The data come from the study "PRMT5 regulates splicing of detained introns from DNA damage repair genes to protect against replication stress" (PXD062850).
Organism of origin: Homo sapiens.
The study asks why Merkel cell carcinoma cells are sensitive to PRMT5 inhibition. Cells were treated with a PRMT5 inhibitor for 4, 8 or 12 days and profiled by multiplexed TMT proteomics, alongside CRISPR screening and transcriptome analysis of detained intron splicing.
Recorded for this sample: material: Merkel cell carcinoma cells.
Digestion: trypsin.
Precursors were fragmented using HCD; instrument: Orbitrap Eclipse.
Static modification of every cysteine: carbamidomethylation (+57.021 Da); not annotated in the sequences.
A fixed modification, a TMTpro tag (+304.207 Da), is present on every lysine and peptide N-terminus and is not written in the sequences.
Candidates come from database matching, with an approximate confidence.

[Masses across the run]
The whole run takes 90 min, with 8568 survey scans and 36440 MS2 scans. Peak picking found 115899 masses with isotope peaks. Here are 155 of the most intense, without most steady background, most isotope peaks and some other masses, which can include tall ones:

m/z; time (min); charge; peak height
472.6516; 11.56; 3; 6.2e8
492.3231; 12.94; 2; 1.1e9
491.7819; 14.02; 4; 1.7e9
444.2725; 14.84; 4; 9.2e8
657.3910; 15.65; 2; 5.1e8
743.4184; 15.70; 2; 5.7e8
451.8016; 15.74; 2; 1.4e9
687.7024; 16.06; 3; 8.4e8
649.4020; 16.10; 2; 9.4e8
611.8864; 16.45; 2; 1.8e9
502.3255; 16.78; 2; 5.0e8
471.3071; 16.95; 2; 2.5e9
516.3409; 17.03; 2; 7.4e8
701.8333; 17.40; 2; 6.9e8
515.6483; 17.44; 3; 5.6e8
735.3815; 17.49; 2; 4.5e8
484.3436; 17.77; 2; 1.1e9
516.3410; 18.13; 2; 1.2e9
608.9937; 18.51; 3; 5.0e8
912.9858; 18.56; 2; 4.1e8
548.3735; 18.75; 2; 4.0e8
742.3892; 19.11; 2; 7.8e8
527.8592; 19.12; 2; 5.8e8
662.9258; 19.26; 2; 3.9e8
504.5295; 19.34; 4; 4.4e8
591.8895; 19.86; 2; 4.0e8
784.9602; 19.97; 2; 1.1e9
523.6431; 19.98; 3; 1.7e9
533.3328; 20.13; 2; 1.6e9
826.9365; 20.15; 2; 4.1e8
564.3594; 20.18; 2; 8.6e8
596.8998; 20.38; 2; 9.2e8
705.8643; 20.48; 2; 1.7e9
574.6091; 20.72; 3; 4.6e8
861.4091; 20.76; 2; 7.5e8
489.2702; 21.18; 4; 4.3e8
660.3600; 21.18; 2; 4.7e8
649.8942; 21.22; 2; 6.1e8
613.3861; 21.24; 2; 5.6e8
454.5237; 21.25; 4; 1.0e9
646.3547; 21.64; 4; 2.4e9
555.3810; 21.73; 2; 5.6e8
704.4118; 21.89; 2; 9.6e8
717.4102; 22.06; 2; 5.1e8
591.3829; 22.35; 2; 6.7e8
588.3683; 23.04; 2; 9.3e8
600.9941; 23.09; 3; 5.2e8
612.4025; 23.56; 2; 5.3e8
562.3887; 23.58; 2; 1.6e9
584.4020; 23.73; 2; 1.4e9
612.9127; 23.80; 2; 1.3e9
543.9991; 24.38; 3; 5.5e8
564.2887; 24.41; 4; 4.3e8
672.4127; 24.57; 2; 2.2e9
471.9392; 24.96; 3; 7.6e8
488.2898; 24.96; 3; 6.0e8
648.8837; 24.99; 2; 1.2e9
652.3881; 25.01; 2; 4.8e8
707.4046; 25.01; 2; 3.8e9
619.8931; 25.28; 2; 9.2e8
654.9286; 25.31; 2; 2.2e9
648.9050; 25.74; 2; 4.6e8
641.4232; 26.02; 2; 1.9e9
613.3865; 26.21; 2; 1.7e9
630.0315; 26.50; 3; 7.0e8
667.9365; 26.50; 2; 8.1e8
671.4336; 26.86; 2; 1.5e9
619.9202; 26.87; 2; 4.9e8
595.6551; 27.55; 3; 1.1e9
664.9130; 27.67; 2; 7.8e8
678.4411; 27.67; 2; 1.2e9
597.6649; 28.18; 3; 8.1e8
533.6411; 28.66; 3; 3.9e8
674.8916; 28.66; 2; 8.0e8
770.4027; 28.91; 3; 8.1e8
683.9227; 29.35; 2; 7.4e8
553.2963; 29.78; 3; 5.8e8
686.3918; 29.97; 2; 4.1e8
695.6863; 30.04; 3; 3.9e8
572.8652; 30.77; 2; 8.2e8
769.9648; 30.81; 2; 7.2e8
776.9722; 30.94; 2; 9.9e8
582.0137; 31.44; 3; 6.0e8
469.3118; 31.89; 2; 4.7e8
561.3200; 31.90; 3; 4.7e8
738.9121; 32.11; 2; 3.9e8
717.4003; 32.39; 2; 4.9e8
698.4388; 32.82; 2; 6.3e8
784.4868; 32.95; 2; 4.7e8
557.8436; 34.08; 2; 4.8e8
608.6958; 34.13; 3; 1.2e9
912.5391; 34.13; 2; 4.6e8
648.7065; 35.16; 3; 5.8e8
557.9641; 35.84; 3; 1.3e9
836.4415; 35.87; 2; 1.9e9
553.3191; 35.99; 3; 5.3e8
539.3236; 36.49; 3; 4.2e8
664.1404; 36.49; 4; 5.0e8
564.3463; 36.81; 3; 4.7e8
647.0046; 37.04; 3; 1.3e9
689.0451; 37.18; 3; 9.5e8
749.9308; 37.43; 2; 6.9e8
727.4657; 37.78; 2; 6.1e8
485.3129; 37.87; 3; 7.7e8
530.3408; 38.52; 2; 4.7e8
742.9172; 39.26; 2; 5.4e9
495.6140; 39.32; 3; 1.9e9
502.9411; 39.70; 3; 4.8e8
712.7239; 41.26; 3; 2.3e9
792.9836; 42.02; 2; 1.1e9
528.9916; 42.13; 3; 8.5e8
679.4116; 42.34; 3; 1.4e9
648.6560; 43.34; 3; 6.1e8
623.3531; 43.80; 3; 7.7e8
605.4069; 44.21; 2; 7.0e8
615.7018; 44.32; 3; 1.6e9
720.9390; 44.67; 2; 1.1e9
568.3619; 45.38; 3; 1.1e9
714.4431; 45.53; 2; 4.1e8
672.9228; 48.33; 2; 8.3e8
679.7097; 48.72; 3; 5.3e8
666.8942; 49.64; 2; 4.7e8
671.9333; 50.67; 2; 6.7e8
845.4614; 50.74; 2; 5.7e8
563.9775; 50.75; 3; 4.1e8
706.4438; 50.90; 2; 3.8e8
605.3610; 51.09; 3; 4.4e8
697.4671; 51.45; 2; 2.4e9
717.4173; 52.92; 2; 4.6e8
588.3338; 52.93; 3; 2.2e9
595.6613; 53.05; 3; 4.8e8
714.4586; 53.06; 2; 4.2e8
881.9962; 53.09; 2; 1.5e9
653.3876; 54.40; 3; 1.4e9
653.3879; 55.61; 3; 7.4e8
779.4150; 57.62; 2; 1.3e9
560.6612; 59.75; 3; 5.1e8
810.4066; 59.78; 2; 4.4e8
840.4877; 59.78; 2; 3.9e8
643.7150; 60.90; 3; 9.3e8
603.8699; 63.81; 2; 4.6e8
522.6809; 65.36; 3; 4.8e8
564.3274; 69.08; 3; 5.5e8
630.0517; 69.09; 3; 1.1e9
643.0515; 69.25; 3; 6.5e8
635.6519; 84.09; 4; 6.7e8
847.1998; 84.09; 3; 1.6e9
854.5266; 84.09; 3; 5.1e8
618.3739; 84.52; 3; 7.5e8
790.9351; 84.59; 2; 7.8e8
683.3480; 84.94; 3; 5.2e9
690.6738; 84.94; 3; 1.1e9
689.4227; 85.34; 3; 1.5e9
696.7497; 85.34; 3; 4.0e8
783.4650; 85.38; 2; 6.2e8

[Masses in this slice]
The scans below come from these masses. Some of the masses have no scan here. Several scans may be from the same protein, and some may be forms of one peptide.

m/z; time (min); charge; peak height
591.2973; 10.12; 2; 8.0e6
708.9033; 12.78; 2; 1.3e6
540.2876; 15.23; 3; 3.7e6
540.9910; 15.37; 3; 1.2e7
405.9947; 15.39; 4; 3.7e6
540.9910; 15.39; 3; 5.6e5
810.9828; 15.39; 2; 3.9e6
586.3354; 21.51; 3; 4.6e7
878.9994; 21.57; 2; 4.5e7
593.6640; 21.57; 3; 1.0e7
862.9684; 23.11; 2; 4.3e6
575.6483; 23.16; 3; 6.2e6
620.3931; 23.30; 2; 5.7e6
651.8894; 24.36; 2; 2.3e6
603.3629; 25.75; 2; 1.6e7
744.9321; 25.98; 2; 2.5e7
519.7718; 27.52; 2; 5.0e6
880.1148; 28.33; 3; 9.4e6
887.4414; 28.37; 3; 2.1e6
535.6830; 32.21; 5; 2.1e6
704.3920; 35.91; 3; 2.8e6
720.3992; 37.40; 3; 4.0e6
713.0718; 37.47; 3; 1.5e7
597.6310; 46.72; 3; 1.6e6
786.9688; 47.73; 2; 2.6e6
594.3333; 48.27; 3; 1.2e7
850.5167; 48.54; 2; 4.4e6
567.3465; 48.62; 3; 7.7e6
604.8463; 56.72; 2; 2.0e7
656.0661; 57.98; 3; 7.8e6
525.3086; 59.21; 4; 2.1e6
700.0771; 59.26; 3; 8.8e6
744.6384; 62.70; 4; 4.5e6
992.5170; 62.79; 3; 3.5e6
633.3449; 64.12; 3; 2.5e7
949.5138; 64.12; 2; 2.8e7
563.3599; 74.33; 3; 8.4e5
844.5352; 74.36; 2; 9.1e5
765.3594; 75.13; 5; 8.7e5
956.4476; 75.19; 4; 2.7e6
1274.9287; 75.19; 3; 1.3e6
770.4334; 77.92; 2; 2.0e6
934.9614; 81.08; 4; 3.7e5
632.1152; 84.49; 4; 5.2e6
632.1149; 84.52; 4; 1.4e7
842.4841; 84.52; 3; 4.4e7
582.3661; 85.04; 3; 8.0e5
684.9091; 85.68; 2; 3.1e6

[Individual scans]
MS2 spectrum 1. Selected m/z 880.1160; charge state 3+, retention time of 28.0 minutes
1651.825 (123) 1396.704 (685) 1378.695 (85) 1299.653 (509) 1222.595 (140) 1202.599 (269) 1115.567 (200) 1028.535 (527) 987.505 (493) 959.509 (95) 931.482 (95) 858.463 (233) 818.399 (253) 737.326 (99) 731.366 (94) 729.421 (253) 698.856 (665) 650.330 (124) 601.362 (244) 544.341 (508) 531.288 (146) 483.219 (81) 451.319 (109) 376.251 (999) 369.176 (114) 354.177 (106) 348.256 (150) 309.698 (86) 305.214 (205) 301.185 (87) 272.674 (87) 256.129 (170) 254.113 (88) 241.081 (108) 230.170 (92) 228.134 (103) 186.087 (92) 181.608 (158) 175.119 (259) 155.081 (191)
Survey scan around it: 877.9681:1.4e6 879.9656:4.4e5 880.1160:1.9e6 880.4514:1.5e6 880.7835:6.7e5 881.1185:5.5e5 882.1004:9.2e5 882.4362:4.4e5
Peptide: APAGQEEPGTPPSSPLSAEQLDR
P(correct): 0.99
Runners-up: none
Peak assignments: y1 (175.119) | y4 (531.288) | y6 (731.366) | y7 (818.399) | y8 (931.482) | y9 (1028.535) | y10 (1115.567) | y11 (1202.599) | y12 (1299.653) | y12^2 (650.330) | y13 (1396.704) | y13^2 (698.856) | y16 (1651.825) | b1 (376.251) | b3 (544.341) | b4 (601.362) | b5 (729.421) | b6 (858.463) | b7 (987.505) | y13-H2O (1378.695) | a1 (348.256) | a7 (959.509) | internal PG (155.081) | internal GQ (186.087) | internal PGT (256.129) | internal PAGQ (354.177) | internal PPSS (369.176) | internal PAGQE (483.219) | cleaved tag (305.214)

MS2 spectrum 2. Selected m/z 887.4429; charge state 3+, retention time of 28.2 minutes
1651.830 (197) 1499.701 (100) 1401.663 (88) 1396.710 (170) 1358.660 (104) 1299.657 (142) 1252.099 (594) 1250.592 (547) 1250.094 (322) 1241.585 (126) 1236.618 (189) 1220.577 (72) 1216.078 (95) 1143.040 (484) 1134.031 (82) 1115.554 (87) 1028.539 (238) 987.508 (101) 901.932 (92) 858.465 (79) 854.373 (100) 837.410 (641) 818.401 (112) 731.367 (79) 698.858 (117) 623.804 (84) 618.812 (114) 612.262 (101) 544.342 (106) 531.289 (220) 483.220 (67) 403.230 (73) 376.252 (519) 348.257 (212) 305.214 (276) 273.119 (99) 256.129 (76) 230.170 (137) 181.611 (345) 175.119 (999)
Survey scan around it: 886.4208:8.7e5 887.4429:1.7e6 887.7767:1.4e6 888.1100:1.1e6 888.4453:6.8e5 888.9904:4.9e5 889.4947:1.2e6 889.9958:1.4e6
Against scan 1, this peptide measures about 21.98 Da heavier. Shared peaks include scan 1's y4, y6, y7, y9, y12, y13, y13^2 and y16.
Peptide: APAGQEEPGTPPSSPLSAEQLDR plus a sodium ion in place of a proton (+21.982 Da), site not determined
P(correct): 0.90
Runners-up: none
Peak assignments: y1 (175.119) | y3 (403.230) | y4 (531.289) | y6 (731.367) | y7 (818.401) | y9 (1028.539) | y12 (1299.657) | y13 (1396.710) | y13^2 (698.858) | y16 (1651.830) | y17^2 (901.932) | y22^2 (1143.040) | b1 (376.252) | b3 (544.342) | b6 (858.465) | y2-NH3 (273.119) | y22-H2O^2 (1134.031) | a1 (348.257) | internal PGT (256.129) | internal PAGQE (483.220) | cleaved tag (305.214)

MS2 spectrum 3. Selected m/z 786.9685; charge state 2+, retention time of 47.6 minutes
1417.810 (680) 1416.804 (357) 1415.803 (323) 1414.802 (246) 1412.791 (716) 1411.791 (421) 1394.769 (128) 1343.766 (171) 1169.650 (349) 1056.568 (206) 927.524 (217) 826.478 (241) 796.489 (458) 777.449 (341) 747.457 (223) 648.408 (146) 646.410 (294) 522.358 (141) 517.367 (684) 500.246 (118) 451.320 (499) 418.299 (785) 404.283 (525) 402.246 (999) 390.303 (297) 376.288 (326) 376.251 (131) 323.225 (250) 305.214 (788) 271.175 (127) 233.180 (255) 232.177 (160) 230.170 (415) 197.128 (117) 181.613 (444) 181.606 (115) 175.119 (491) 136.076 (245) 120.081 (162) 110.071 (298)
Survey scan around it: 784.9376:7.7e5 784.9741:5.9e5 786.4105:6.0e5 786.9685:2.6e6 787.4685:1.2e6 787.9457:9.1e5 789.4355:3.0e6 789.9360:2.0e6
Peptide: VLETPVIDNIR
P(correct): 0.99
Runners-up: none
Peak assignments: y1 (175.119) | y3 (402.246) | y7 (826.478) | y8 (927.524) | y9 (1056.568) | y10 (1169.650) | b1 (404.283) | b2 (517.367) | b3 (646.410) | b4 (747.457) | y2-NH3 (271.175) | y4-NH3 (500.246) | a1 (376.288) | cleaved tag (305.214)

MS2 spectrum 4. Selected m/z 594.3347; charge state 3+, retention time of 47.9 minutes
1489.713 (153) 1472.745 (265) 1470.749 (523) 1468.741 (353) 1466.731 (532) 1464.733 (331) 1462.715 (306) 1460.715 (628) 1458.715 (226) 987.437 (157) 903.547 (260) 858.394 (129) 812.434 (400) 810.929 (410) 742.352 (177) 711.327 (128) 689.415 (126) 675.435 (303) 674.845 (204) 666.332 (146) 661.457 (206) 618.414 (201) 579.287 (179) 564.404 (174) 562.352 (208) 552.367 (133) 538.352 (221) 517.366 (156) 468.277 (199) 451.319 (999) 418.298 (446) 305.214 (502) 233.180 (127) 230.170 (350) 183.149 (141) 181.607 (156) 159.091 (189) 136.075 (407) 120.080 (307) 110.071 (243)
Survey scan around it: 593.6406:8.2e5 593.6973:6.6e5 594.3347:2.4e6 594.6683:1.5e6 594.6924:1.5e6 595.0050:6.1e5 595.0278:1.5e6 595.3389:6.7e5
Peptide: no peptide assigned

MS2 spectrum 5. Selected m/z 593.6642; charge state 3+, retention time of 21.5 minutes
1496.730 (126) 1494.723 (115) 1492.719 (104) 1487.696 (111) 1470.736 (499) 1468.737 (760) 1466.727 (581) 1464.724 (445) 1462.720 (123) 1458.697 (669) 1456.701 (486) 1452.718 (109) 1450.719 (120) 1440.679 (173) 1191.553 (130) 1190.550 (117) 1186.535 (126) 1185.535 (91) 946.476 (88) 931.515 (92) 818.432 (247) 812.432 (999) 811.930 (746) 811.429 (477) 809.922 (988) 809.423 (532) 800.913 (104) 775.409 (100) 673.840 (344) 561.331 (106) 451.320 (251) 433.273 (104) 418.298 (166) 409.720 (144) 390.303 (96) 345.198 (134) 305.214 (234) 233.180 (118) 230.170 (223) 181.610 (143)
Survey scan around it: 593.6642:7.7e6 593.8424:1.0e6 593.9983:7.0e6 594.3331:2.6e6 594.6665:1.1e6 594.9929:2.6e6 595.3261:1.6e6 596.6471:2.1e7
Peptide: no peptide assigned

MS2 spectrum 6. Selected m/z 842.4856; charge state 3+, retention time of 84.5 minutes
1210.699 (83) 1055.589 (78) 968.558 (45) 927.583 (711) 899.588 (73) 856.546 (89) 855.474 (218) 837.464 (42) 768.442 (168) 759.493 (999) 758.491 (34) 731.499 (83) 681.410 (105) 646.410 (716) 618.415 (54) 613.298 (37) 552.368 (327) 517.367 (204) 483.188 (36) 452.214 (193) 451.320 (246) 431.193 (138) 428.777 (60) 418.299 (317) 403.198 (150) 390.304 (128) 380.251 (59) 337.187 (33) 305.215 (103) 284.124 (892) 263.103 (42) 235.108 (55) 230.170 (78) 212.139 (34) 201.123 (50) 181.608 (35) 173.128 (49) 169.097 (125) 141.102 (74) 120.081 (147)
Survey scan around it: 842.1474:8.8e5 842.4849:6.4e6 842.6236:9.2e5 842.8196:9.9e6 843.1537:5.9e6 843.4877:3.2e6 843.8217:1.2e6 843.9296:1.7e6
Peptide: IVELPAPADFLSLSSETK
P(correct): 0.99
Runners-up: none
Peak assignments: y1 (451.320) | y2 (552.368) | y3 (681.410) | y4 (768.442) | y5 (855.474) | y6 (968.558) | y7 (1055.589) | b1 (418.299) | b2 (517.367) | b3 (646.410) | b4 (759.493) | b5 (856.546) | b6 (927.583) | b9 (1210.699) | y5-H2O (837.464) | a1 (390.304) | a3 (618.415) | a4 (731.499) | a6 (899.588) | internal PA-CO (141.102) | internal PA (169.097) | internal LS-CO (173.128) | internal LS (201.123) | internal DF-CO (235.108) | internal DF (263.103) | internal PAD (284.124) | internal PAPA (337.187) | internal PADF (431.193) | internal PAPAD (452.214) | F immonium (120.081) | cleaved tag (305.215)

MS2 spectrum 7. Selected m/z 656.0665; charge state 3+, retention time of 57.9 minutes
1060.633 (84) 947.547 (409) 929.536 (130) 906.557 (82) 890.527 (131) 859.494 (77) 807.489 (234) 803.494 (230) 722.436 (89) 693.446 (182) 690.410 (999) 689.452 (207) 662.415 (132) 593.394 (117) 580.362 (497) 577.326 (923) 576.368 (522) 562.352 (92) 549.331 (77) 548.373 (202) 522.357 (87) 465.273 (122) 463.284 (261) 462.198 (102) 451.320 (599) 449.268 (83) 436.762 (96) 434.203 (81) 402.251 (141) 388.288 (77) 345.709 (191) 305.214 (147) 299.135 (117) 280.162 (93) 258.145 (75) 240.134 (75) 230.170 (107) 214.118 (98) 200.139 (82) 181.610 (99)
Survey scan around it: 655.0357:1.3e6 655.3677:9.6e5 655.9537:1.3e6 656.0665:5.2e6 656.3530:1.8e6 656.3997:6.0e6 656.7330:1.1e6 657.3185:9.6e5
Peptide: GSQIISGIVNLEK
P(correct): 0.99
Runners-up: none
Peak assignments: y1 (451.320) | y2 (580.362) | y3 (693.446) | y4 (807.489) | y5 (906.557) | b2 (449.268) | b3 (577.326) | b4 (690.410) | b5 (803.494) | b6 (890.527) | b7 (947.547) | b8 (1060.633) | y2-H2O (562.352) | b7-H2O (929.536) | a3 (549.331) | a4 (662.415) | internal VN (214.118) | internal ISG-H2O (240.134) | internal ISG (258.145) | cleaved tag (305.214)

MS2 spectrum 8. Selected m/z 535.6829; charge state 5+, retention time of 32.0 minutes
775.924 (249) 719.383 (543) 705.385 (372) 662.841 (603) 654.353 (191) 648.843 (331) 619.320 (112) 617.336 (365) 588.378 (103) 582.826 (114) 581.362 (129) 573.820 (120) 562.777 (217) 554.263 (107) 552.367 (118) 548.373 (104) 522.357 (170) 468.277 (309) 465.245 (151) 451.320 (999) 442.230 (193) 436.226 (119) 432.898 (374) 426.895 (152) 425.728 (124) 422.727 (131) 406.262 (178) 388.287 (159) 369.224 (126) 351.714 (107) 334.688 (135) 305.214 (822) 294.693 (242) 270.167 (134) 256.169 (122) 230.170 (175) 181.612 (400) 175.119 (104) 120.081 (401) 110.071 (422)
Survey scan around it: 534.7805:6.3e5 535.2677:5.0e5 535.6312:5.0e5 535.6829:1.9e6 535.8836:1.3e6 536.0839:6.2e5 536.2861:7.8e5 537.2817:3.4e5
Peptide: PHDGRPLSCLLFCDNHK
P(correct): 0.99
Runners-up: none
Peak assignments: y1 (451.320) | y2 (588.378) | y2^2 (294.693) | y3^2 (351.714) | y6^2 (562.777) | y7^2 (619.320) | b2^2 (270.167) | b3 (654.353) | b8^2 (582.826) | b9^2 (662.841) | b9^3 (442.230) | b10^2 (719.383) | b11^2 (775.924) | y6-NH3^2 (554.263) | b5-NH3^2 (425.728) | b8-H2O^2 (573.820) | H immonium (110.071) | F immonium (120.081) | cleaved tag (305.214)

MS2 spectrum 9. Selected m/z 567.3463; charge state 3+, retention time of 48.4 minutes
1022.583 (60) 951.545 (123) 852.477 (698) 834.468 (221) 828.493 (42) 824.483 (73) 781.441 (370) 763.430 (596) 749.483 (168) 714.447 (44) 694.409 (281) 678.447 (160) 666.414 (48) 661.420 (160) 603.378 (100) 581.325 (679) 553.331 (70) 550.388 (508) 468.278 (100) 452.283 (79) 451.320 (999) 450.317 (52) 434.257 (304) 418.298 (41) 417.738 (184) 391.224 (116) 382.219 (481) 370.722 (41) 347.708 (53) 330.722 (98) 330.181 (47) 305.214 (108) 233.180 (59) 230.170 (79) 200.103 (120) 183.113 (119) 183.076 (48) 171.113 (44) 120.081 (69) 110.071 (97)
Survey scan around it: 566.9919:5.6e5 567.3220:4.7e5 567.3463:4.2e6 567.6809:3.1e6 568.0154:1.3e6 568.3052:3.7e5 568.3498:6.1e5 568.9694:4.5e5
Peptide: EFISAVAQVK
P(correct): 0.99
Runners-up: none
Peak assignments: y1 (451.320) | y2 (550.388) | y3 (678.447) | y4 (749.483) | b1 (434.257) | b2 (581.325) | b3 (694.409) | b4 (781.441) | b5 (852.477) | b6 (951.545) | b7 (1022.583) | y3-NH3 (661.420) | b4-H2O (763.430) | b5-H2O (834.468) | a2 (553.331) | a3 (666.414) | a5 (824.483) | internal AV (171.113) | internal AQ (200.103) | F immonium (120.081) | cleaved tag (305.214)

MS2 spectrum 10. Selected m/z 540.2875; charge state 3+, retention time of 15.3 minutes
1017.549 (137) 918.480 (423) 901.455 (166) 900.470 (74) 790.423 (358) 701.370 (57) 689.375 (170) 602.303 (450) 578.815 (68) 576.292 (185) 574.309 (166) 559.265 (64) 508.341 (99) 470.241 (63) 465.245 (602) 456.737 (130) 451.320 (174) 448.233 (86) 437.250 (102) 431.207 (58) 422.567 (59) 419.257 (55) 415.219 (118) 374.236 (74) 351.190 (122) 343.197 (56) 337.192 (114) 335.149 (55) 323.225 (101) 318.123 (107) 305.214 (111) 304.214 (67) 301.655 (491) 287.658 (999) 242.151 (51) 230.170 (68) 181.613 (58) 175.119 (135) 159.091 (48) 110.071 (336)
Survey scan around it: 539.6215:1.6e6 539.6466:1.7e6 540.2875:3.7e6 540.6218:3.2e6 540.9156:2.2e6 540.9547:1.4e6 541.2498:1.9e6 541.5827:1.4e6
Peptide: CHVQTIQLCR
P(correct): 0.99
Runners-up: none
Peak assignments: y1 (175.119) | y2 (335.149) | y3 (448.233) | y4 (576.292) | y5 (689.375) | y6 (790.423) | y7 (918.480) | y8 (1017.549) | b1 (465.245) | b2 (602.303) | b2^2 (301.655) | b3 (701.370) | b3^2 (351.190) | b4^2 (415.219) | y2-NH3 (318.123) | y3-NH3 (431.207) | y4-NH3 (559.265) | y7-H2O (900.470) | y7-NH3 (901.455) | b5-H2O^2 (456.737) | a1 (437.250) | a2 (574.309) | internal IQ (242.151) | internal QTI (343.197) | H immonium (110.071) | cleaved tag (305.214)

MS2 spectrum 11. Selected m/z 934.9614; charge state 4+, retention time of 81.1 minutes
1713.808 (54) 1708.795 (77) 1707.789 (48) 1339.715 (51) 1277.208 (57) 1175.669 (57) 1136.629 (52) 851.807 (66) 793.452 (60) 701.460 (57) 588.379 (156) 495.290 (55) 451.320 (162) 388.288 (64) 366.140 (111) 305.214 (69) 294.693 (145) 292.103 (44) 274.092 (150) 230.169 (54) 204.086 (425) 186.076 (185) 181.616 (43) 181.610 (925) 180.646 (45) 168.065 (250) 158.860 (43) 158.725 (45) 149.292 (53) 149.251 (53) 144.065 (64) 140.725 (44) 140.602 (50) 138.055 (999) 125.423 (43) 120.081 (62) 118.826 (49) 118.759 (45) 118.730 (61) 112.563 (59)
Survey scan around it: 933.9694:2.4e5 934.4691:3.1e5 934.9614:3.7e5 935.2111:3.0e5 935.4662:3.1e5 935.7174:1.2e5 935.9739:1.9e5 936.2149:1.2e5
Peptide: GLGFN(+1386.49)LTELAEAEIHK
P(correct): 0.90
Runners-up: none
Peak assignments: y1 (451.320) | y2 (588.379) | y2^2 (294.693) | y3 (701.460) | b5 (793.452) | b8 (1136.629) | ox HexNAc fragment (138.055) | ox HexNAc fragment (144.065) | ox HexNAc-2H2O (168.065) | ox HexNAc-H2O (186.076) | ox HexNAc (204.086) | ox NeuAc-H2O (274.092) | ox NeuAc (292.103) | ox HexHexNAc (366.140) | Y1^3 (851.807) | Y0^2 (1175.669) | Y1^2 (1277.208) | F immonium (120.081) | cleaved tag (305.214)

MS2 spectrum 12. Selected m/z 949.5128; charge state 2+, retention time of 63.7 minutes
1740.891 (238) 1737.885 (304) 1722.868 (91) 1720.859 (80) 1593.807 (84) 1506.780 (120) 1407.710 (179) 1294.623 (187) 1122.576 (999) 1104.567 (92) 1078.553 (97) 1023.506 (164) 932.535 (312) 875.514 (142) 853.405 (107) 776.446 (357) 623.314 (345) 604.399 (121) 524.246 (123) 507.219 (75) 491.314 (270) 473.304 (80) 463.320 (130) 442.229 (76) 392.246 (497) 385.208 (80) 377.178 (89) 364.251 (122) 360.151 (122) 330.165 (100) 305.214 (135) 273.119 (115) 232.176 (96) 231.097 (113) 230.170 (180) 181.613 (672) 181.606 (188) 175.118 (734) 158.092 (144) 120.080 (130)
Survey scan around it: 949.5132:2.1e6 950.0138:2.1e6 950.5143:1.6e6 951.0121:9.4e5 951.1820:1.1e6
Peptide: SVLGDVGITEVFSDR
P(correct): 0.99
Runners-up: none
Peak assignments: y1 (175.118) | y3 (377.178) | y4 (524.246) | y5 (623.314) | y7 (853.405) | y9 (1023.506) | y10 (1122.576) | y12 (1294.623) | y13 (1407.710) | y14 (1506.780) | b1 (392.246) | b2 (491.314) | b3 (604.399) | b5 (776.446) | b6 (875.514) | b7 (932.535) | y1-NH3 (158.092) | y2-NH3 (273.119) | y3-NH3 (360.151) | y4-NH3 (507.219) | y10-H2O (1104.567) | b2-H2O (473.304) | a1 (364.251) | a2 (463.320) | internal TE (231.097) | internal TEV (330.165) | internal VLGD (385.208) | F immonium (120.080) | cleaved tag (305.214)

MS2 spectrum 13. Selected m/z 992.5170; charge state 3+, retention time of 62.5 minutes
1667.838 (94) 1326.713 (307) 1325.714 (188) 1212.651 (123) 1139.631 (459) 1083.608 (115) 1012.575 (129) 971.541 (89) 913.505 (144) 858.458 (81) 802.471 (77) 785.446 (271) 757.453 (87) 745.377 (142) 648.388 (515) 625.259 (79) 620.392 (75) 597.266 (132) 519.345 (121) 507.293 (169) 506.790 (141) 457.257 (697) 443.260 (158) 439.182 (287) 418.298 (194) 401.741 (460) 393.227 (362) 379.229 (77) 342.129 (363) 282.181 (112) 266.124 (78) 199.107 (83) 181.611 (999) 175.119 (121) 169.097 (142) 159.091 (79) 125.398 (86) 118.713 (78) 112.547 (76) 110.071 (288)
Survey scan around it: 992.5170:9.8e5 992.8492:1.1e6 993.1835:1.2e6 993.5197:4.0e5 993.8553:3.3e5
Peptide: LTEHQVAEPPEDWPALIWQQQR
P(correct): 0.99
Runners-up: none
Peak assignments: y1 (175.119) | y5 (745.377) | y6 (858.458) | y7 (971.541) | y9 (1139.631) | y10 (1325.714) | b1 (418.298) | b2 (519.345) | b3 (648.388) | b4 (785.446) | b4^2 (393.227) | b5 (913.505) | b5^2 (457.257) | b6 (1012.575) | b6^2 (506.790) | b7 (1083.608) | b8 (1212.651) | a3 (620.392) | a4 (757.453) | internal PA (169.097) | internal HQ (266.124) | internal PAL (282.181) | internal PED (342.129) | internal PPED (439.182) | internal PPEDW (625.259) | H immonium (110.071) | W immonium (159.091) | b6^2 M+1 (507.293)

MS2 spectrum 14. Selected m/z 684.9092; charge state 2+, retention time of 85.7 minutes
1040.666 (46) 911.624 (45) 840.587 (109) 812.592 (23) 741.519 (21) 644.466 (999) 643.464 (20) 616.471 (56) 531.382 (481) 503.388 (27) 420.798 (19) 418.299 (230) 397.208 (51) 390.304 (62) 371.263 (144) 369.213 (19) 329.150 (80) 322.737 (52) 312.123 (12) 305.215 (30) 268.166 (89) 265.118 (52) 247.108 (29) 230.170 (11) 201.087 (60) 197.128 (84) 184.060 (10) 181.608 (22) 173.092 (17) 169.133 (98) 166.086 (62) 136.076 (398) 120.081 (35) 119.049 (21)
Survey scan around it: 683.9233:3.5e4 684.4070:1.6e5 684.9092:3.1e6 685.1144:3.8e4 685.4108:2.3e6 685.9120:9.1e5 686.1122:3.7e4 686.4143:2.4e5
Peptide: LLLPVAEYF
P(correct): 0.99
Runners-up: none
Peak assignments: y1 (166.086) | y2 (329.150) | b1 (418.299) | b2 (531.382) | b3 (644.466) | b4 (741.519) | b5 (840.587) | b6 (911.624) | b7 (1040.666) | a1 (390.304) | a2 (503.388) | a3 (616.471) | a5 (812.592) | internal PV-CO (169.133) | internal AE-CO (173.092) | internal PV (197.128) | internal AE (201.087) | internal PVA (268.166) | internal PVAE (397.208) | F immonium (120.081) | Y immonium (136.076) | cleaved tag (305.215)

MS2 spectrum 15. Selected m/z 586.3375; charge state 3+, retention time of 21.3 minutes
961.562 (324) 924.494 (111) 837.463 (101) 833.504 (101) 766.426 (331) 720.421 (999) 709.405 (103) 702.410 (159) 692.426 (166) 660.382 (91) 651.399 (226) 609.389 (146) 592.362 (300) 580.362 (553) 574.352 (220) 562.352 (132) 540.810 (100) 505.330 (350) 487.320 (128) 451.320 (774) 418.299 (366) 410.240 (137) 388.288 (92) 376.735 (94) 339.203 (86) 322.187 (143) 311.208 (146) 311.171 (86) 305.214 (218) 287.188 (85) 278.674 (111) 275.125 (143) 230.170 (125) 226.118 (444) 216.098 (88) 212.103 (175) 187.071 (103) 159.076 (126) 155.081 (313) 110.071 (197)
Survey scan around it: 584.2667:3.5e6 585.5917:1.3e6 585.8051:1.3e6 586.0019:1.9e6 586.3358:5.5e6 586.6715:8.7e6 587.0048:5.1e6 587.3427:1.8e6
Peptide: LSSQISAGEEK
P(correct): 0.99
Runners-up: none
Peak assignments: y1 (451.320) | y2 (580.362) | y3 (709.405) | y4 (766.426) | y5 (837.463) | y6 (924.494) | b1 (418.299) | b2 (505.330) | b3 (592.362) | b4 (720.421) | b5 (833.504) | y2-H2O (562.352) | b2-H2O (487.320) | b3-H2O (574.352) | b4-H2O (702.410) | a4 (692.426) | internal SA (159.076) | internal GE (187.071) | internal SQ (216.098) | cleaved tag (305.214)

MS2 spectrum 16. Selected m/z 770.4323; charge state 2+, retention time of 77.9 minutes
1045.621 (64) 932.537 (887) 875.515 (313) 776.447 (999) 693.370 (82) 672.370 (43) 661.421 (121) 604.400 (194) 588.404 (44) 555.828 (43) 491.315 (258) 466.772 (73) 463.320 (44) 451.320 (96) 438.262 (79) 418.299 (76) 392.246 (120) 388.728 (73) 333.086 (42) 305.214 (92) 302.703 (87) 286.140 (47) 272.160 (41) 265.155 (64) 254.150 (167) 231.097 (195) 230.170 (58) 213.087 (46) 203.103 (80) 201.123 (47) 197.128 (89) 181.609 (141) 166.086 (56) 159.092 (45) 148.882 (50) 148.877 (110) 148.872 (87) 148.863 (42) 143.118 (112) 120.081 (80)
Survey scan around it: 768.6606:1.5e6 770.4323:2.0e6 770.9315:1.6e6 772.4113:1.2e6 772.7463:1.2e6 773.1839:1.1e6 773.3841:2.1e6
Relative to scan 12, the neutral mass is about 358.16 Da lighter. The peaks in common include scan 12's b1, b2, b3, b5, b6 and b7. Shifted by that mass: that scan's y4 to 166.086 (y1 here), y5 to 265.155 (y2 here).
Peptide: SVLGDVGITEVF
P(correct): 0.99
Runners-up: none
Peak assignments: y1 (166.086) | y2 (265.155) | b1 (392.246) | b2 (491.315) | b3 (604.400) | b4 (661.421) | b5 (776.447) | b6 (875.515) | b7 (932.537) | b8 (1045.621) | a2 (463.320) | internal TE-CO (203.103) | internal TE-H2O (213.087) | internal TE (231.097) | internal GIT-H2O (254.150) | internal GIT (272.160) | internal LGD (286.140) | F immonium (120.081) | cleaved tag (305.214)

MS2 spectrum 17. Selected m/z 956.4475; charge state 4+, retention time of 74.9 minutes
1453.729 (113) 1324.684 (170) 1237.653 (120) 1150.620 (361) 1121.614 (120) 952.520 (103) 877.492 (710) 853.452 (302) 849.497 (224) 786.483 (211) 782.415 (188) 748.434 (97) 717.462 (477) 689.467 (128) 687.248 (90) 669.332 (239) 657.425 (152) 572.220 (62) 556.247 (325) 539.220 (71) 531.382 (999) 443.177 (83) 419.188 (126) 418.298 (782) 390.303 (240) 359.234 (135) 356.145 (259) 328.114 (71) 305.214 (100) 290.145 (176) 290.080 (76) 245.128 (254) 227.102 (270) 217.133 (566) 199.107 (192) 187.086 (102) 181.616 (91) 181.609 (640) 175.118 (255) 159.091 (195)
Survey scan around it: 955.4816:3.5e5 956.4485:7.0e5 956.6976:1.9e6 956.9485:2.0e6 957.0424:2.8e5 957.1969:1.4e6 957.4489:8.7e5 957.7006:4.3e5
Peptide: IIWCPFIPEESEDCCEESSPTVALLHEDR
P(correct): 0.99
Runners-up: none
Peak assignments: y1 (175.118) | y2 (290.145) | y3 (419.188) | y4 (556.247) | y5 (669.332) | y6 (782.415) | y7 (853.452) | y8 (952.520) | y10 (1150.620) | y11 (1237.653) | y12 (1324.684) | y13 (1453.729) | b1 (418.298) | b2 (531.382) | b3 (717.462) | b4 (877.492) | b6 (1121.614) | y4-NH3 (539.220) | a1 (390.303) | a3 (689.467) | a4 (849.497) | internal PT (199.107) | internal PF-CO (217.133) | internal PE (227.102) | internal PF (245.128) | internal CE (290.080) | internal PEE (356.145) | internal PEES (443.177) | internal PEESE (572.220) | internal PEESED (687.248) | W immonium (159.091) | cleaved tag (305.214)

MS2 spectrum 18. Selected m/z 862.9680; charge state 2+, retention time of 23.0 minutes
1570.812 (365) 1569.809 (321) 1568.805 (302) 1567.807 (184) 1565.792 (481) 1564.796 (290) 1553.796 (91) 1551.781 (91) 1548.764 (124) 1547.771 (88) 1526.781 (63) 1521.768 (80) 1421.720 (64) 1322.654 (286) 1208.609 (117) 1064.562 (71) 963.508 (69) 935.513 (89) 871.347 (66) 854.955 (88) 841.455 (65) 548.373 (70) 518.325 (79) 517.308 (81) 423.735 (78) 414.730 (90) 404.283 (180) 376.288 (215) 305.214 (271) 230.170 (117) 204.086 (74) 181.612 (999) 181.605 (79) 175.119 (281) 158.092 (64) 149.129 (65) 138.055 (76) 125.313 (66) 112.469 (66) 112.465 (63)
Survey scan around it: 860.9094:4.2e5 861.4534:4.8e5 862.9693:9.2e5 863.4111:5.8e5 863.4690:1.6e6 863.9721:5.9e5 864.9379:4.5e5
Peptide: VNGSTTAICATGLR
P(correct): 0.90
Runners-up: none
Peak assignments: y1 (175.119) | y5 (517.308) | b1 (404.283) | b2 (518.325) | b7 (935.513) | y1-NH3 (158.092) | a1 (376.288) | cleaved tag (305.214)

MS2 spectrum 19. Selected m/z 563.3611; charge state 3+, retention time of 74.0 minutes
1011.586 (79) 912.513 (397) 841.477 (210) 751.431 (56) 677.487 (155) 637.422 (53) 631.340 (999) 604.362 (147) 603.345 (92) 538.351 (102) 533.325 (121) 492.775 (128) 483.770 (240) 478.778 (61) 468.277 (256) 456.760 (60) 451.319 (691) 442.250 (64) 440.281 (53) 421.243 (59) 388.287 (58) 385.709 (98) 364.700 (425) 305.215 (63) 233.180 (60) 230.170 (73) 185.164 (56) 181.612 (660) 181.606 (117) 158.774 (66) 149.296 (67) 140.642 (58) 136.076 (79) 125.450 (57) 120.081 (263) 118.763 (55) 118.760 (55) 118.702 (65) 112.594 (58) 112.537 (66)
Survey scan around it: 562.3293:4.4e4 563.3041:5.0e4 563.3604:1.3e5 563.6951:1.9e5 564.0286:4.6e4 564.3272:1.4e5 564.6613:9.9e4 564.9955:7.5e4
Peptide: YYPIAVLLK
P(correct): 0.99
Runners-up: none
Peak assignments: y1 (451.319) | y3 (677.487) | b1 (468.277) | b2 (631.340) | b4 (841.477) | b5 (912.513) | b6 (1011.586) | a1 (440.281) | a2 (603.345) | Y immonium (136.076) | cleaved tag (305.215)

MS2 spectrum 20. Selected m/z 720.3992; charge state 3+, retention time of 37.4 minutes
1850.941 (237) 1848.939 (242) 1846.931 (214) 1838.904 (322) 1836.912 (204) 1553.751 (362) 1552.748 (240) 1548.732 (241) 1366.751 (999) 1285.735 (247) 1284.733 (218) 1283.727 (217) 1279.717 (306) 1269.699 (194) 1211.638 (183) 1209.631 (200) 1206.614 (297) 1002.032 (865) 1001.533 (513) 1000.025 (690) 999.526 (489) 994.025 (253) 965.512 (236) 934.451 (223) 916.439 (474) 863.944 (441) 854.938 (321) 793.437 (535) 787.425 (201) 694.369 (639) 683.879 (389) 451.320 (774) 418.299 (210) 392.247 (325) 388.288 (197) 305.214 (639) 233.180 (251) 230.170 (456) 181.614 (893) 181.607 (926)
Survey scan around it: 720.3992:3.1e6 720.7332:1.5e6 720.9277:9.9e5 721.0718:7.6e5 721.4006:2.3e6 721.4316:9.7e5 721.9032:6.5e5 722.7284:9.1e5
Peptide: SSSQVPPILQETDK with a sodium ion in place of a proton (+21.982 Da); the site is not settled
P(correct): 0.40
Runners-up: none
Peak assignments: y1 (451.320) | y8 (1269.699) | y9 (1366.751) | y9^2 (683.879) | b1 (392.247) | b4 (694.369) | b5 (793.437) | cleaved tag (305.214)

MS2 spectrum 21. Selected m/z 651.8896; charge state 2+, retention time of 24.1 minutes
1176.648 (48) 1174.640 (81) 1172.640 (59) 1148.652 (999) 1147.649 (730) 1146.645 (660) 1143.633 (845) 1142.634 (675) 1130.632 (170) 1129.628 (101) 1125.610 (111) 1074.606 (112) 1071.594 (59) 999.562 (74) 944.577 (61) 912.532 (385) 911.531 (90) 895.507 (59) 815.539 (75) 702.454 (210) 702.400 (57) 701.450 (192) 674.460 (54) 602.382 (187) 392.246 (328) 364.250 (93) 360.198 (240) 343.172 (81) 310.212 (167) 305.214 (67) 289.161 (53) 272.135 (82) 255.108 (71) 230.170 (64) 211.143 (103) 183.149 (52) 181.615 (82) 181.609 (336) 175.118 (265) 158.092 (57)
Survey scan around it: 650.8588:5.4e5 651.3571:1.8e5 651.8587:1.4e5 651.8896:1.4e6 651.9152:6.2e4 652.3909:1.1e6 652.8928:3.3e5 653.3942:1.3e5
Peptide: SPLVLEANR
P(correct): 0.99
Runners-up: none
Peak assignments: y1 (175.118) | y2 (289.161) | y3 (360.198) | y8 (911.531) | b1 (392.246) | b3 (602.382) | b4 (701.450) | y1-NH3 (158.092) | y2-NH3 (272.135) | y3-NH3 (343.172) | a1 (364.250) | internal PLV (310.212) | cleaved tag (305.214)

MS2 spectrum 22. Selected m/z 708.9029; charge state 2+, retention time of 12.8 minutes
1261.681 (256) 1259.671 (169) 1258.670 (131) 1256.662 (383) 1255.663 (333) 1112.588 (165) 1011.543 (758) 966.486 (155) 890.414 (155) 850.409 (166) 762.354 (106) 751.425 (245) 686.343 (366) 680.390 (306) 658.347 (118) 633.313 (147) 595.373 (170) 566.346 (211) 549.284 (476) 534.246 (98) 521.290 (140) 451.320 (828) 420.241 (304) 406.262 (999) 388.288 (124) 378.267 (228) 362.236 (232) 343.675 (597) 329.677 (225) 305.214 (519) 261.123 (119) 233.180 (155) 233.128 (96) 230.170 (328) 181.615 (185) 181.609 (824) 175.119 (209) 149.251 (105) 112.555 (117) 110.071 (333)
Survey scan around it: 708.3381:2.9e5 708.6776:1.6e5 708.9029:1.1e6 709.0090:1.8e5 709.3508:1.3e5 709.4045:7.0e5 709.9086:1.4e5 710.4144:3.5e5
Peptide: TPYANDK
P(correct): 0.98
Runners-up: none
Peak assignments: y1 (451.320) | y2 (566.346) | y3 (680.390) | y4 (751.425) | y6 (1011.543) | b1 (406.262) | b6 (966.486) | a1 (378.267) | cleaved tag (305.214)

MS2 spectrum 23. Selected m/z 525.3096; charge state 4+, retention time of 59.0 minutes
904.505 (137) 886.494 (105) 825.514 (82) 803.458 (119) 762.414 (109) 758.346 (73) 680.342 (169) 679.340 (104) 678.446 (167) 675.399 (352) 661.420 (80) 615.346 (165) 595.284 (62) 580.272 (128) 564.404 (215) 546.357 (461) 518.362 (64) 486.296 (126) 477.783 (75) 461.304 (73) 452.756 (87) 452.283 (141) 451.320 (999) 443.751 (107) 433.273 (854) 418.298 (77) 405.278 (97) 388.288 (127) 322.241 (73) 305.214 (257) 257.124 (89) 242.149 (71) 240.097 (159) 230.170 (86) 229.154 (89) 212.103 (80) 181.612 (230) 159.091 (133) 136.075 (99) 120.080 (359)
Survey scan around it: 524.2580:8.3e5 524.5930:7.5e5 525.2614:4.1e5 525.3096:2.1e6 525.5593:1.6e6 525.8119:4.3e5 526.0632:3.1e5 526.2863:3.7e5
Peptide: QLEQTLQQFNIK
P(correct): 0.99
Runners-up: none
Peak assignments: y1 (451.320) | y2 (564.404) | y3 (678.446) | y4 (825.514) | b1 (433.273) | b2 (546.357) | b3 (675.399) | b4 (803.458) | b5 (904.505) | y3-NH3 (661.420) | b5-H2O (886.494) | a1 (405.278) | a2 (518.362) | internal LQ (242.149) | internal QQ (257.124) | F immonium (120.080) | cleaved tag (305.214)

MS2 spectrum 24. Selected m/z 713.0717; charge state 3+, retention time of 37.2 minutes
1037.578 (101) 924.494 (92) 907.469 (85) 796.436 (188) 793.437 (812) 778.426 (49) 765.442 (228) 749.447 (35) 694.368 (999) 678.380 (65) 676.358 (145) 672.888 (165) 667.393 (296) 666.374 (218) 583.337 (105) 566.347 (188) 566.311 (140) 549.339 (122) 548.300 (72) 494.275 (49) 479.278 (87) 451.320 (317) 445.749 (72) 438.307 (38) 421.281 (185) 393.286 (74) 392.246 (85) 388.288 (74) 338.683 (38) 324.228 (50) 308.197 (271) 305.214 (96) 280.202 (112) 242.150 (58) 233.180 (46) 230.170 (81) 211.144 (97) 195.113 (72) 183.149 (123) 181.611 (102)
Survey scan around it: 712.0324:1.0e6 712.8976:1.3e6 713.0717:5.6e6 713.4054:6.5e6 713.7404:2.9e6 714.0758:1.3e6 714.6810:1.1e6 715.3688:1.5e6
Peptide: SSSQVPPILQETDK
P(correct): 0.99
Runners-up: none
Peak assignments: y1 (451.320) | y2 (566.347) | y3 (667.393) | y4 (796.436) | y5 (924.494) | y6 (1037.578) | y9^2 (672.888) | b1 (392.246) | b2 (479.278) | b3 (566.311) | b4 (694.368) | b5 (793.437) | y4-H2O (778.426) | y5-NH3 (907.469) | b3-H2O (548.300) | b4-H2O (676.358) | a4 (666.374) | a5 (765.442) | internal PI-CO (183.149) | internal PP (195.113) | internal PI (211.144) | internal LQ (242.150) | internal PPI (308.197) | internal PIL (324.228) | internal PPIL (421.281) | internal PPILQ (549.339) | internal PPILQE (678.380) | cleaved tag (305.214)

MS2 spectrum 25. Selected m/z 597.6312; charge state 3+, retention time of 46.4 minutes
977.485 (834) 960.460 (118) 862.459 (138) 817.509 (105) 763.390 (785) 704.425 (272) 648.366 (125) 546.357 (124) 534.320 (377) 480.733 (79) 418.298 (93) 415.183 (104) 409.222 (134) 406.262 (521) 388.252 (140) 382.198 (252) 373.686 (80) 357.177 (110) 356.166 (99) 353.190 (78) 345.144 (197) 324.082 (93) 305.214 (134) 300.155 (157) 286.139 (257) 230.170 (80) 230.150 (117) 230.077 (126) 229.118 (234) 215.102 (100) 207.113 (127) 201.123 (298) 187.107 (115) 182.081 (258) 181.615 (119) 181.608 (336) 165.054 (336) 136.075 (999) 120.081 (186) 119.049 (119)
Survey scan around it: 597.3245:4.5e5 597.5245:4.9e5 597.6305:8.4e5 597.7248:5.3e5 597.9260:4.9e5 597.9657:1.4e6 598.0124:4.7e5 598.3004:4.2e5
Peptide: TQNDVDIADVAYY
P(correct): 0.99
Runners-up: none
Peak assignments: y1 (182.081) | y2 (345.144) | b1 (406.262) | b2 (534.320) | b3 (648.366) | b4 (763.390) | b5 (862.459) | b6 (977.485) | b6-NH3 (960.460) | internal DV-CO (187.107) | internal DI-CO (201.123) | internal DV (215.102) | internal DI (229.118) | internal ND (230.077) | internal ADV (286.139) | internal DIA (300.155) | internal ADVA (357.177) | internal DIAD (415.183) | Y immonium (136.075) | cleaved tag (305.214)

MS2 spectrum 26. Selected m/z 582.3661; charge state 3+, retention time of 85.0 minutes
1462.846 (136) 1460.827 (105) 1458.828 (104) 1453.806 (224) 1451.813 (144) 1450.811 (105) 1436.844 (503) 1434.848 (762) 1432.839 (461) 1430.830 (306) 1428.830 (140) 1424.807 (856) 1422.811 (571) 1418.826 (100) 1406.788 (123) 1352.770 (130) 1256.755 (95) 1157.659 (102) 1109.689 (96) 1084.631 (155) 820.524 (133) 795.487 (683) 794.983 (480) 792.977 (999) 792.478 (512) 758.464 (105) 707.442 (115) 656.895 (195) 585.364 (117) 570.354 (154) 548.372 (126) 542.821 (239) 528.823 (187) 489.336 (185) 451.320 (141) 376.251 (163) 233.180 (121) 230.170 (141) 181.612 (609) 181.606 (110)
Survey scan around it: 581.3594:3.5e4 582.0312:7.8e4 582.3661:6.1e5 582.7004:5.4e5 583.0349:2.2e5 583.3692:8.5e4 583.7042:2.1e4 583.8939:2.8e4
Peptide: ALFALLEIPK, carrying a sodium ion in place of a proton (+21.982 Da) at an undetermined site
P(correct): 0.40
Runners-up: none
Peak assignments: y1 (451.320) | y2 (548.372) | y7 (1109.689) | y8 (1256.755) | b1 (376.251) | b2 (489.336) | b4 (707.442) | b5 (820.524) | b7 (1084.631)

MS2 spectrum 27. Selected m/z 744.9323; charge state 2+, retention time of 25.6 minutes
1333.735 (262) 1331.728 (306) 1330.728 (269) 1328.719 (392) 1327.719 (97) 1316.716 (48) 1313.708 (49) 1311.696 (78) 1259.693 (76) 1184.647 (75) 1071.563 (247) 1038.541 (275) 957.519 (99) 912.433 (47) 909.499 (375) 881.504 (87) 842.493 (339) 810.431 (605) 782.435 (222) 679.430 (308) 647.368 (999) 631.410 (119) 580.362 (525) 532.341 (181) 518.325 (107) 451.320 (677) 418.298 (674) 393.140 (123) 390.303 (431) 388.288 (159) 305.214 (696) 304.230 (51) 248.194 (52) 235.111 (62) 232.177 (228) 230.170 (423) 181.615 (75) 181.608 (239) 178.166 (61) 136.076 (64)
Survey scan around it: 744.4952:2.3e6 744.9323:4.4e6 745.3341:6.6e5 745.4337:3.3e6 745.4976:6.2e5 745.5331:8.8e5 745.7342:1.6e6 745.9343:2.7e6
Peptide: INDYVEK
P(correct): 0.99
Runners-up: none
Peak assignments: y1 (451.320) | y2 (580.362) | y3 (679.430) | y4 (842.493) | y5 (957.519) | y6 (1071.563) | b1 (418.298) | b2 (532.341) | b3 (647.368) | b4 (810.431) | b5 (909.499) | b6 (1038.541) | a1 (390.303) | a4 (782.435) | a5 (881.504) | internal NDY (393.140) | Y immonium (136.076) | cleaved tag (305.214)

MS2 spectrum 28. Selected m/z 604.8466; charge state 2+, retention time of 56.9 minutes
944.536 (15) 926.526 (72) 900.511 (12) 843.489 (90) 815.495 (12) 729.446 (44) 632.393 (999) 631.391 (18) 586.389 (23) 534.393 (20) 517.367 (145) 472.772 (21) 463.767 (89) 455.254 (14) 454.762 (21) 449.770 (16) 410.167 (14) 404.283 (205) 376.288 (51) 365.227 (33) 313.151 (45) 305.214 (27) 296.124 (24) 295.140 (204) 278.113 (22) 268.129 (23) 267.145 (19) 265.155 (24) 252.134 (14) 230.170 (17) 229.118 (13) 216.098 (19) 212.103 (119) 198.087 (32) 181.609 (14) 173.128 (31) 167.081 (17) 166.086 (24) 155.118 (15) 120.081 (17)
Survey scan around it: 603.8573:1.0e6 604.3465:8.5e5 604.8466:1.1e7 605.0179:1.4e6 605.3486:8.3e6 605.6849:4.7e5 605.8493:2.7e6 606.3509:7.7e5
Peptide: VLDPNTVF
P(correct): 0.99
Runners-up: none
Peak assignments: y1 (166.086) | y2 (265.155) | b1 (404.283) | b2 (517.367) | b3 (632.393) | b4 (729.446) | b5 (843.489) | b6 (944.536) | b6-H2O (926.526) | a1 (376.288) | a5 (815.495) | internal NT-H2O (198.087) | internal PN (212.103) | internal NT (216.098) | internal LD (229.118) | internal PNT-H2O (295.140) | internal PNT (313.151) | F immonium (120.081) | cleaved tag (305.214)

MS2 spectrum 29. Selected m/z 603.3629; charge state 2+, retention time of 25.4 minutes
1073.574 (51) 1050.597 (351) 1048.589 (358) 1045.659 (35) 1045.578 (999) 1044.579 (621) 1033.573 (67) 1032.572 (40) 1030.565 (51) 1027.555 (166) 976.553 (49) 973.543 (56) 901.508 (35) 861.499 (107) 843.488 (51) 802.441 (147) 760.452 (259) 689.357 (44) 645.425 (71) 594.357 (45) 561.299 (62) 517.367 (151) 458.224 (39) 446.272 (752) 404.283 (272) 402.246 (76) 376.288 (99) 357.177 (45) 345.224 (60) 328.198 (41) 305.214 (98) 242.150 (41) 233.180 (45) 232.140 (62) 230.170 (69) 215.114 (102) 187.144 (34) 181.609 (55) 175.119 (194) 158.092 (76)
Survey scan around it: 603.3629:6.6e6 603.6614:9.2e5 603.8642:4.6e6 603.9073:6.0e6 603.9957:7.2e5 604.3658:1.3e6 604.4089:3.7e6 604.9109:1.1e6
Peptide: VLQDTLGR
P(correct): 0.99
Runners-up: none
Peak assignments: y1 (175.119) | y2 (232.140) | y3 (345.224) | y4 (446.272) | y5 (561.299) | y6 (689.357) | y7 (802.441) | b1 (404.283) | b2 (517.367) | b3 (645.425) | b4 (760.452) | b5 (861.499) | y1-NH3 (158.092) | y2-NH3 (215.114) | y3-NH3 (328.198) | b5-H2O (843.488) | a1 (376.288) | parent-H2O^2 (594.357) | internal LQ (242.150) | internal LQD (357.177) | internal LQDT (458.224) | cleaved tag (305.214)

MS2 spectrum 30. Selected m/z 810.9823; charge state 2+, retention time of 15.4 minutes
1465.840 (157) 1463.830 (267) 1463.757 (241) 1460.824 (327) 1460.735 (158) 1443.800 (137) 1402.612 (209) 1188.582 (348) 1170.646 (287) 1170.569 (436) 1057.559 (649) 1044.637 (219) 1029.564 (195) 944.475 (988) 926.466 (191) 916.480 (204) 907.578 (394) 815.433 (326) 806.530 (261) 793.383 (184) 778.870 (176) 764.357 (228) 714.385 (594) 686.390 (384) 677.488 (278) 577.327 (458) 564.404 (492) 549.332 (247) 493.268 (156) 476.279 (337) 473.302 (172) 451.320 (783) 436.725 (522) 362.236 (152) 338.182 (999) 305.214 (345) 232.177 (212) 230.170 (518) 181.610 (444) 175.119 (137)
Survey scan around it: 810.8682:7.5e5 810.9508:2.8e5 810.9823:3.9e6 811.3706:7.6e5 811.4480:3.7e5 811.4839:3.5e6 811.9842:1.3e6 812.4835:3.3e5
Peptide: GNTHTEILK
P(correct): 0.99
Runners-up: none
Peak assignments: y1 (451.320) | y2 (564.404) | y3 (677.488) | y4 (806.530) | y5 (907.578) | y6 (1044.637) | b1 (362.236) | b2 (476.279) | b3 (577.327) | b4 (714.385) | b5 (815.433) | b6 (944.475) | b7 (1057.559) | b8 (1170.646) | b6-H2O (926.466) | a3 (549.332) | a4 (686.390) | a6 (916.480) | a7 (1029.564) | cleaved tag (305.214)

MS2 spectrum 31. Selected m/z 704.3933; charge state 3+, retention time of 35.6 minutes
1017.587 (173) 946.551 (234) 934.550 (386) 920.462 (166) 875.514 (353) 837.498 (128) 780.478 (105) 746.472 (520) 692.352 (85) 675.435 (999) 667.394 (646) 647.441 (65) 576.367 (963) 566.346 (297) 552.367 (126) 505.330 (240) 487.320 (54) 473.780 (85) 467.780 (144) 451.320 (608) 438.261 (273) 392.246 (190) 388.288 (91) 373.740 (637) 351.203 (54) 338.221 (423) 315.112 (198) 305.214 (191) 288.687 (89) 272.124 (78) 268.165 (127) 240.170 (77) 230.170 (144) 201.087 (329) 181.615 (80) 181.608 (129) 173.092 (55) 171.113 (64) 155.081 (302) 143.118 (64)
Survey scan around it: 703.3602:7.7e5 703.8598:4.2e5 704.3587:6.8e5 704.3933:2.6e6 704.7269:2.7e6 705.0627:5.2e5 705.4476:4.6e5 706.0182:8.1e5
Peptide: SIAVAEAACPGITDK
P(correct): 0.99
Runners-up: none
Peak assignments: y1 (451.320) | y2 (566.346) | y3 (667.394) | y4 (780.478) | y5 (837.498) | y6 (934.550) | y6^2 (467.780) | b1 (392.246) | b2 (505.330) | b3 (576.367) | b4 (675.435) | b5 (746.472) | b6 (875.514) | b7 (946.551) | b8 (1017.587) | b2-H2O (487.320) | a4 (647.441) | internal AV-CO (143.118) | internal PG (155.081) | internal AV (171.113) | internal AE-CO (173.092) | internal AE (201.087) | internal PGI (268.165) | internal AEA (272.124) | internal CPG (315.112) | cleaved tag (305.214)

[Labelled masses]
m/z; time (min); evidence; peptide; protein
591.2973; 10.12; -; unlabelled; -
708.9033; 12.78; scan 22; TPYANDK; AVIL
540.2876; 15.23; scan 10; CHVQTIQLCR; PES1
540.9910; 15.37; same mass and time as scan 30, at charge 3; GNTHTEILK; SERPINA1 of Bos taurus, a contaminant
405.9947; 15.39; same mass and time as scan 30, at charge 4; GNTHTEILK; SERPINA1 of Bos taurus, a contaminant
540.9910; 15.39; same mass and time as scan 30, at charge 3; GNTHTEILK; SERPINA1 of Bos taurus, a contaminant
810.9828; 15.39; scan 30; GNTHTEILK; SERPINA1 of Bos taurus, a contaminant
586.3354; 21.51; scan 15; LSSQISAGEEK; MTDH
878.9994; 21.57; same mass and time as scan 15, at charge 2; LSSQISAGEEK; MTDH
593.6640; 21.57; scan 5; unlabelled; -
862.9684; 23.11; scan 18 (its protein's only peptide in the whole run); VNGSTTAICATGLR; USP3 (rests on one peptide)
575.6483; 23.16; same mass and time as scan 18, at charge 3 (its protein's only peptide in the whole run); VNGSTTAICATGLR; USP3 (rests on one peptide)
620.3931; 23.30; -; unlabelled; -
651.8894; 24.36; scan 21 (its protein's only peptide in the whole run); SPLVLEANR; BAP1 (rests on one peptide)
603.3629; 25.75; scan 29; VLQDTLGR; AVIL
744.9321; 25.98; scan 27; INDYVEK; SERPINA1 of Bos taurus, a contaminant
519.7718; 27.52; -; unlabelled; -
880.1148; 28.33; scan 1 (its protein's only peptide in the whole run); APAGQEEPGTPPSSPLSAEQLDR; UNG (rests on one peptide)
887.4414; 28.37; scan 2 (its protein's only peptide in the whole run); APAGQEEPGTPPSSPLSAEQLDR and a sodium ion in place of a proton (+21.982 Da), position not fixed by the fragments; UNG (rests on one peptide)
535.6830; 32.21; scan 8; PHDGRPLSCLLFCDNHK; EDC4
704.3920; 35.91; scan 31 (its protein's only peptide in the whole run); SIAVAEAACPGITDK; STK26 (rests on one peptide)
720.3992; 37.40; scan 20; SSSQVPPILQETDK and a sodium ion in place of a proton (+21.982 Da), position not fixed by the fragments (only a guess); MTDH, if the peptide is right
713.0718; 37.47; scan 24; SSSQVPPILQETDK; MTDH
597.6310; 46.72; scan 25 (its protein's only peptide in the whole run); TQNDVDIADVAYY; EPCAM (rests on one peptide)
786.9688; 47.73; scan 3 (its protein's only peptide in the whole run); VLETPVIDNIR; TMEM94 (rests on one peptide)
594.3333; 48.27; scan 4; unlabelled; -
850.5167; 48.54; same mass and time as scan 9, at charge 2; EFISAVAQVK; FRYL
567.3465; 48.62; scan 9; EFISAVAQVK; FRYL
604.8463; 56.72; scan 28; VLDPNTVF; SERPINA1 of Bos taurus, a contaminant
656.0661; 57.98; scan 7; GSQIISGIVNLEK; MSH3
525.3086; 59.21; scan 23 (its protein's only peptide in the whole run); QLEQTLQQFNIK; ARFIP2 (rests on one peptide)
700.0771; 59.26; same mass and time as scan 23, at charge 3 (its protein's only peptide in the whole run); QLEQTLQQFNIK; ARFIP2 (rests on one peptide)
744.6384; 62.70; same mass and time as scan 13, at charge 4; LTEHQVAEPPEDWPALIWQQQR; EDC4
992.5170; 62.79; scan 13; LTEHQVAEPPEDWPALIWQQQR; EDC4
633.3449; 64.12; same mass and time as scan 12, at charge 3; SVLGDVGITEVFSDR; SERPINA1 of Bos taurus, a contaminant
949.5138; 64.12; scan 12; SVLGDVGITEVFSDR; SERPINA1 of Bos taurus, a contaminant
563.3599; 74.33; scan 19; YYPIAVLLK; AVIL
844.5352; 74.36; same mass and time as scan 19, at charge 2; YYPIAVLLK; AVIL
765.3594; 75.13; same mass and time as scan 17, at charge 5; IIWCPFIPEESEDCCEESSPTVALLHEDR; EDC4
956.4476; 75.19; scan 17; IIWCPFIPEESEDCCEESSPTVALLHEDR; EDC4
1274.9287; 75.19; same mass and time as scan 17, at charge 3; IIWCPFIPEESEDCCEESSPTVALLHEDR; EDC4
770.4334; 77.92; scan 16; SVLGDVGITEVF; SERPINA1 of Bos taurus, a contaminant
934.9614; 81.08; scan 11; GLGFN(+1386.49)LTELAEAEIHK; SERPINA1 of Bos taurus, a contaminant
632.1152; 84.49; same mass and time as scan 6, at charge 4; IVELPAPADFLSLSSETK; EDC4
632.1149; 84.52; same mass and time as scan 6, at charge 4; IVELPAPADFLSLSSETK; EDC4
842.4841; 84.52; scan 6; IVELPAPADFLSLSSETK; EDC4
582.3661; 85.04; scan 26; ALFALLEIPK plus a sodium ion in place of a proton (+21.982 Da), site not determined (only a guess); FRYL, if the peptide is right
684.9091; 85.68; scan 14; LLLPVAEYF; PES1

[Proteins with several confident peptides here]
- Scans 6, 8, 13 and 17: 4 peptides of Enhancer of mRNA-decapping protein 4 (EDC4, Q6P2E9). These scans cover residues 235-263, 342-358, 572-589 and 938-959 of its 1401 residues.
- Scans 10 and 14: 2 peptides of Pescadillo homolog (PES1, O00541). These scans cover residues 153-162 and 406-414 of its 588 residues.
- Scans 11, 12, 16, 27, 28 and 30: 6 peptides of Alpha-1-antiproteinase (SERPINA1, P34955, Bos taurus), a common contaminant. These scans cover residues 92-116, 179-185, 197-204 and 323-337 of its 416 residues.
- Scans 15 and 24: 2 peptides of Protein LYRIC (MTDH, Q86UE4). These scans cover residues 293-303 and 532-545 of its 582 residues. Scan 20 may belong here too.
- Scans 19, 22 and 29: 3 peptides of Advillin (AVIL, O75366). These scans cover residues 222-229, 599-605 and 758-766 of its 819 residues.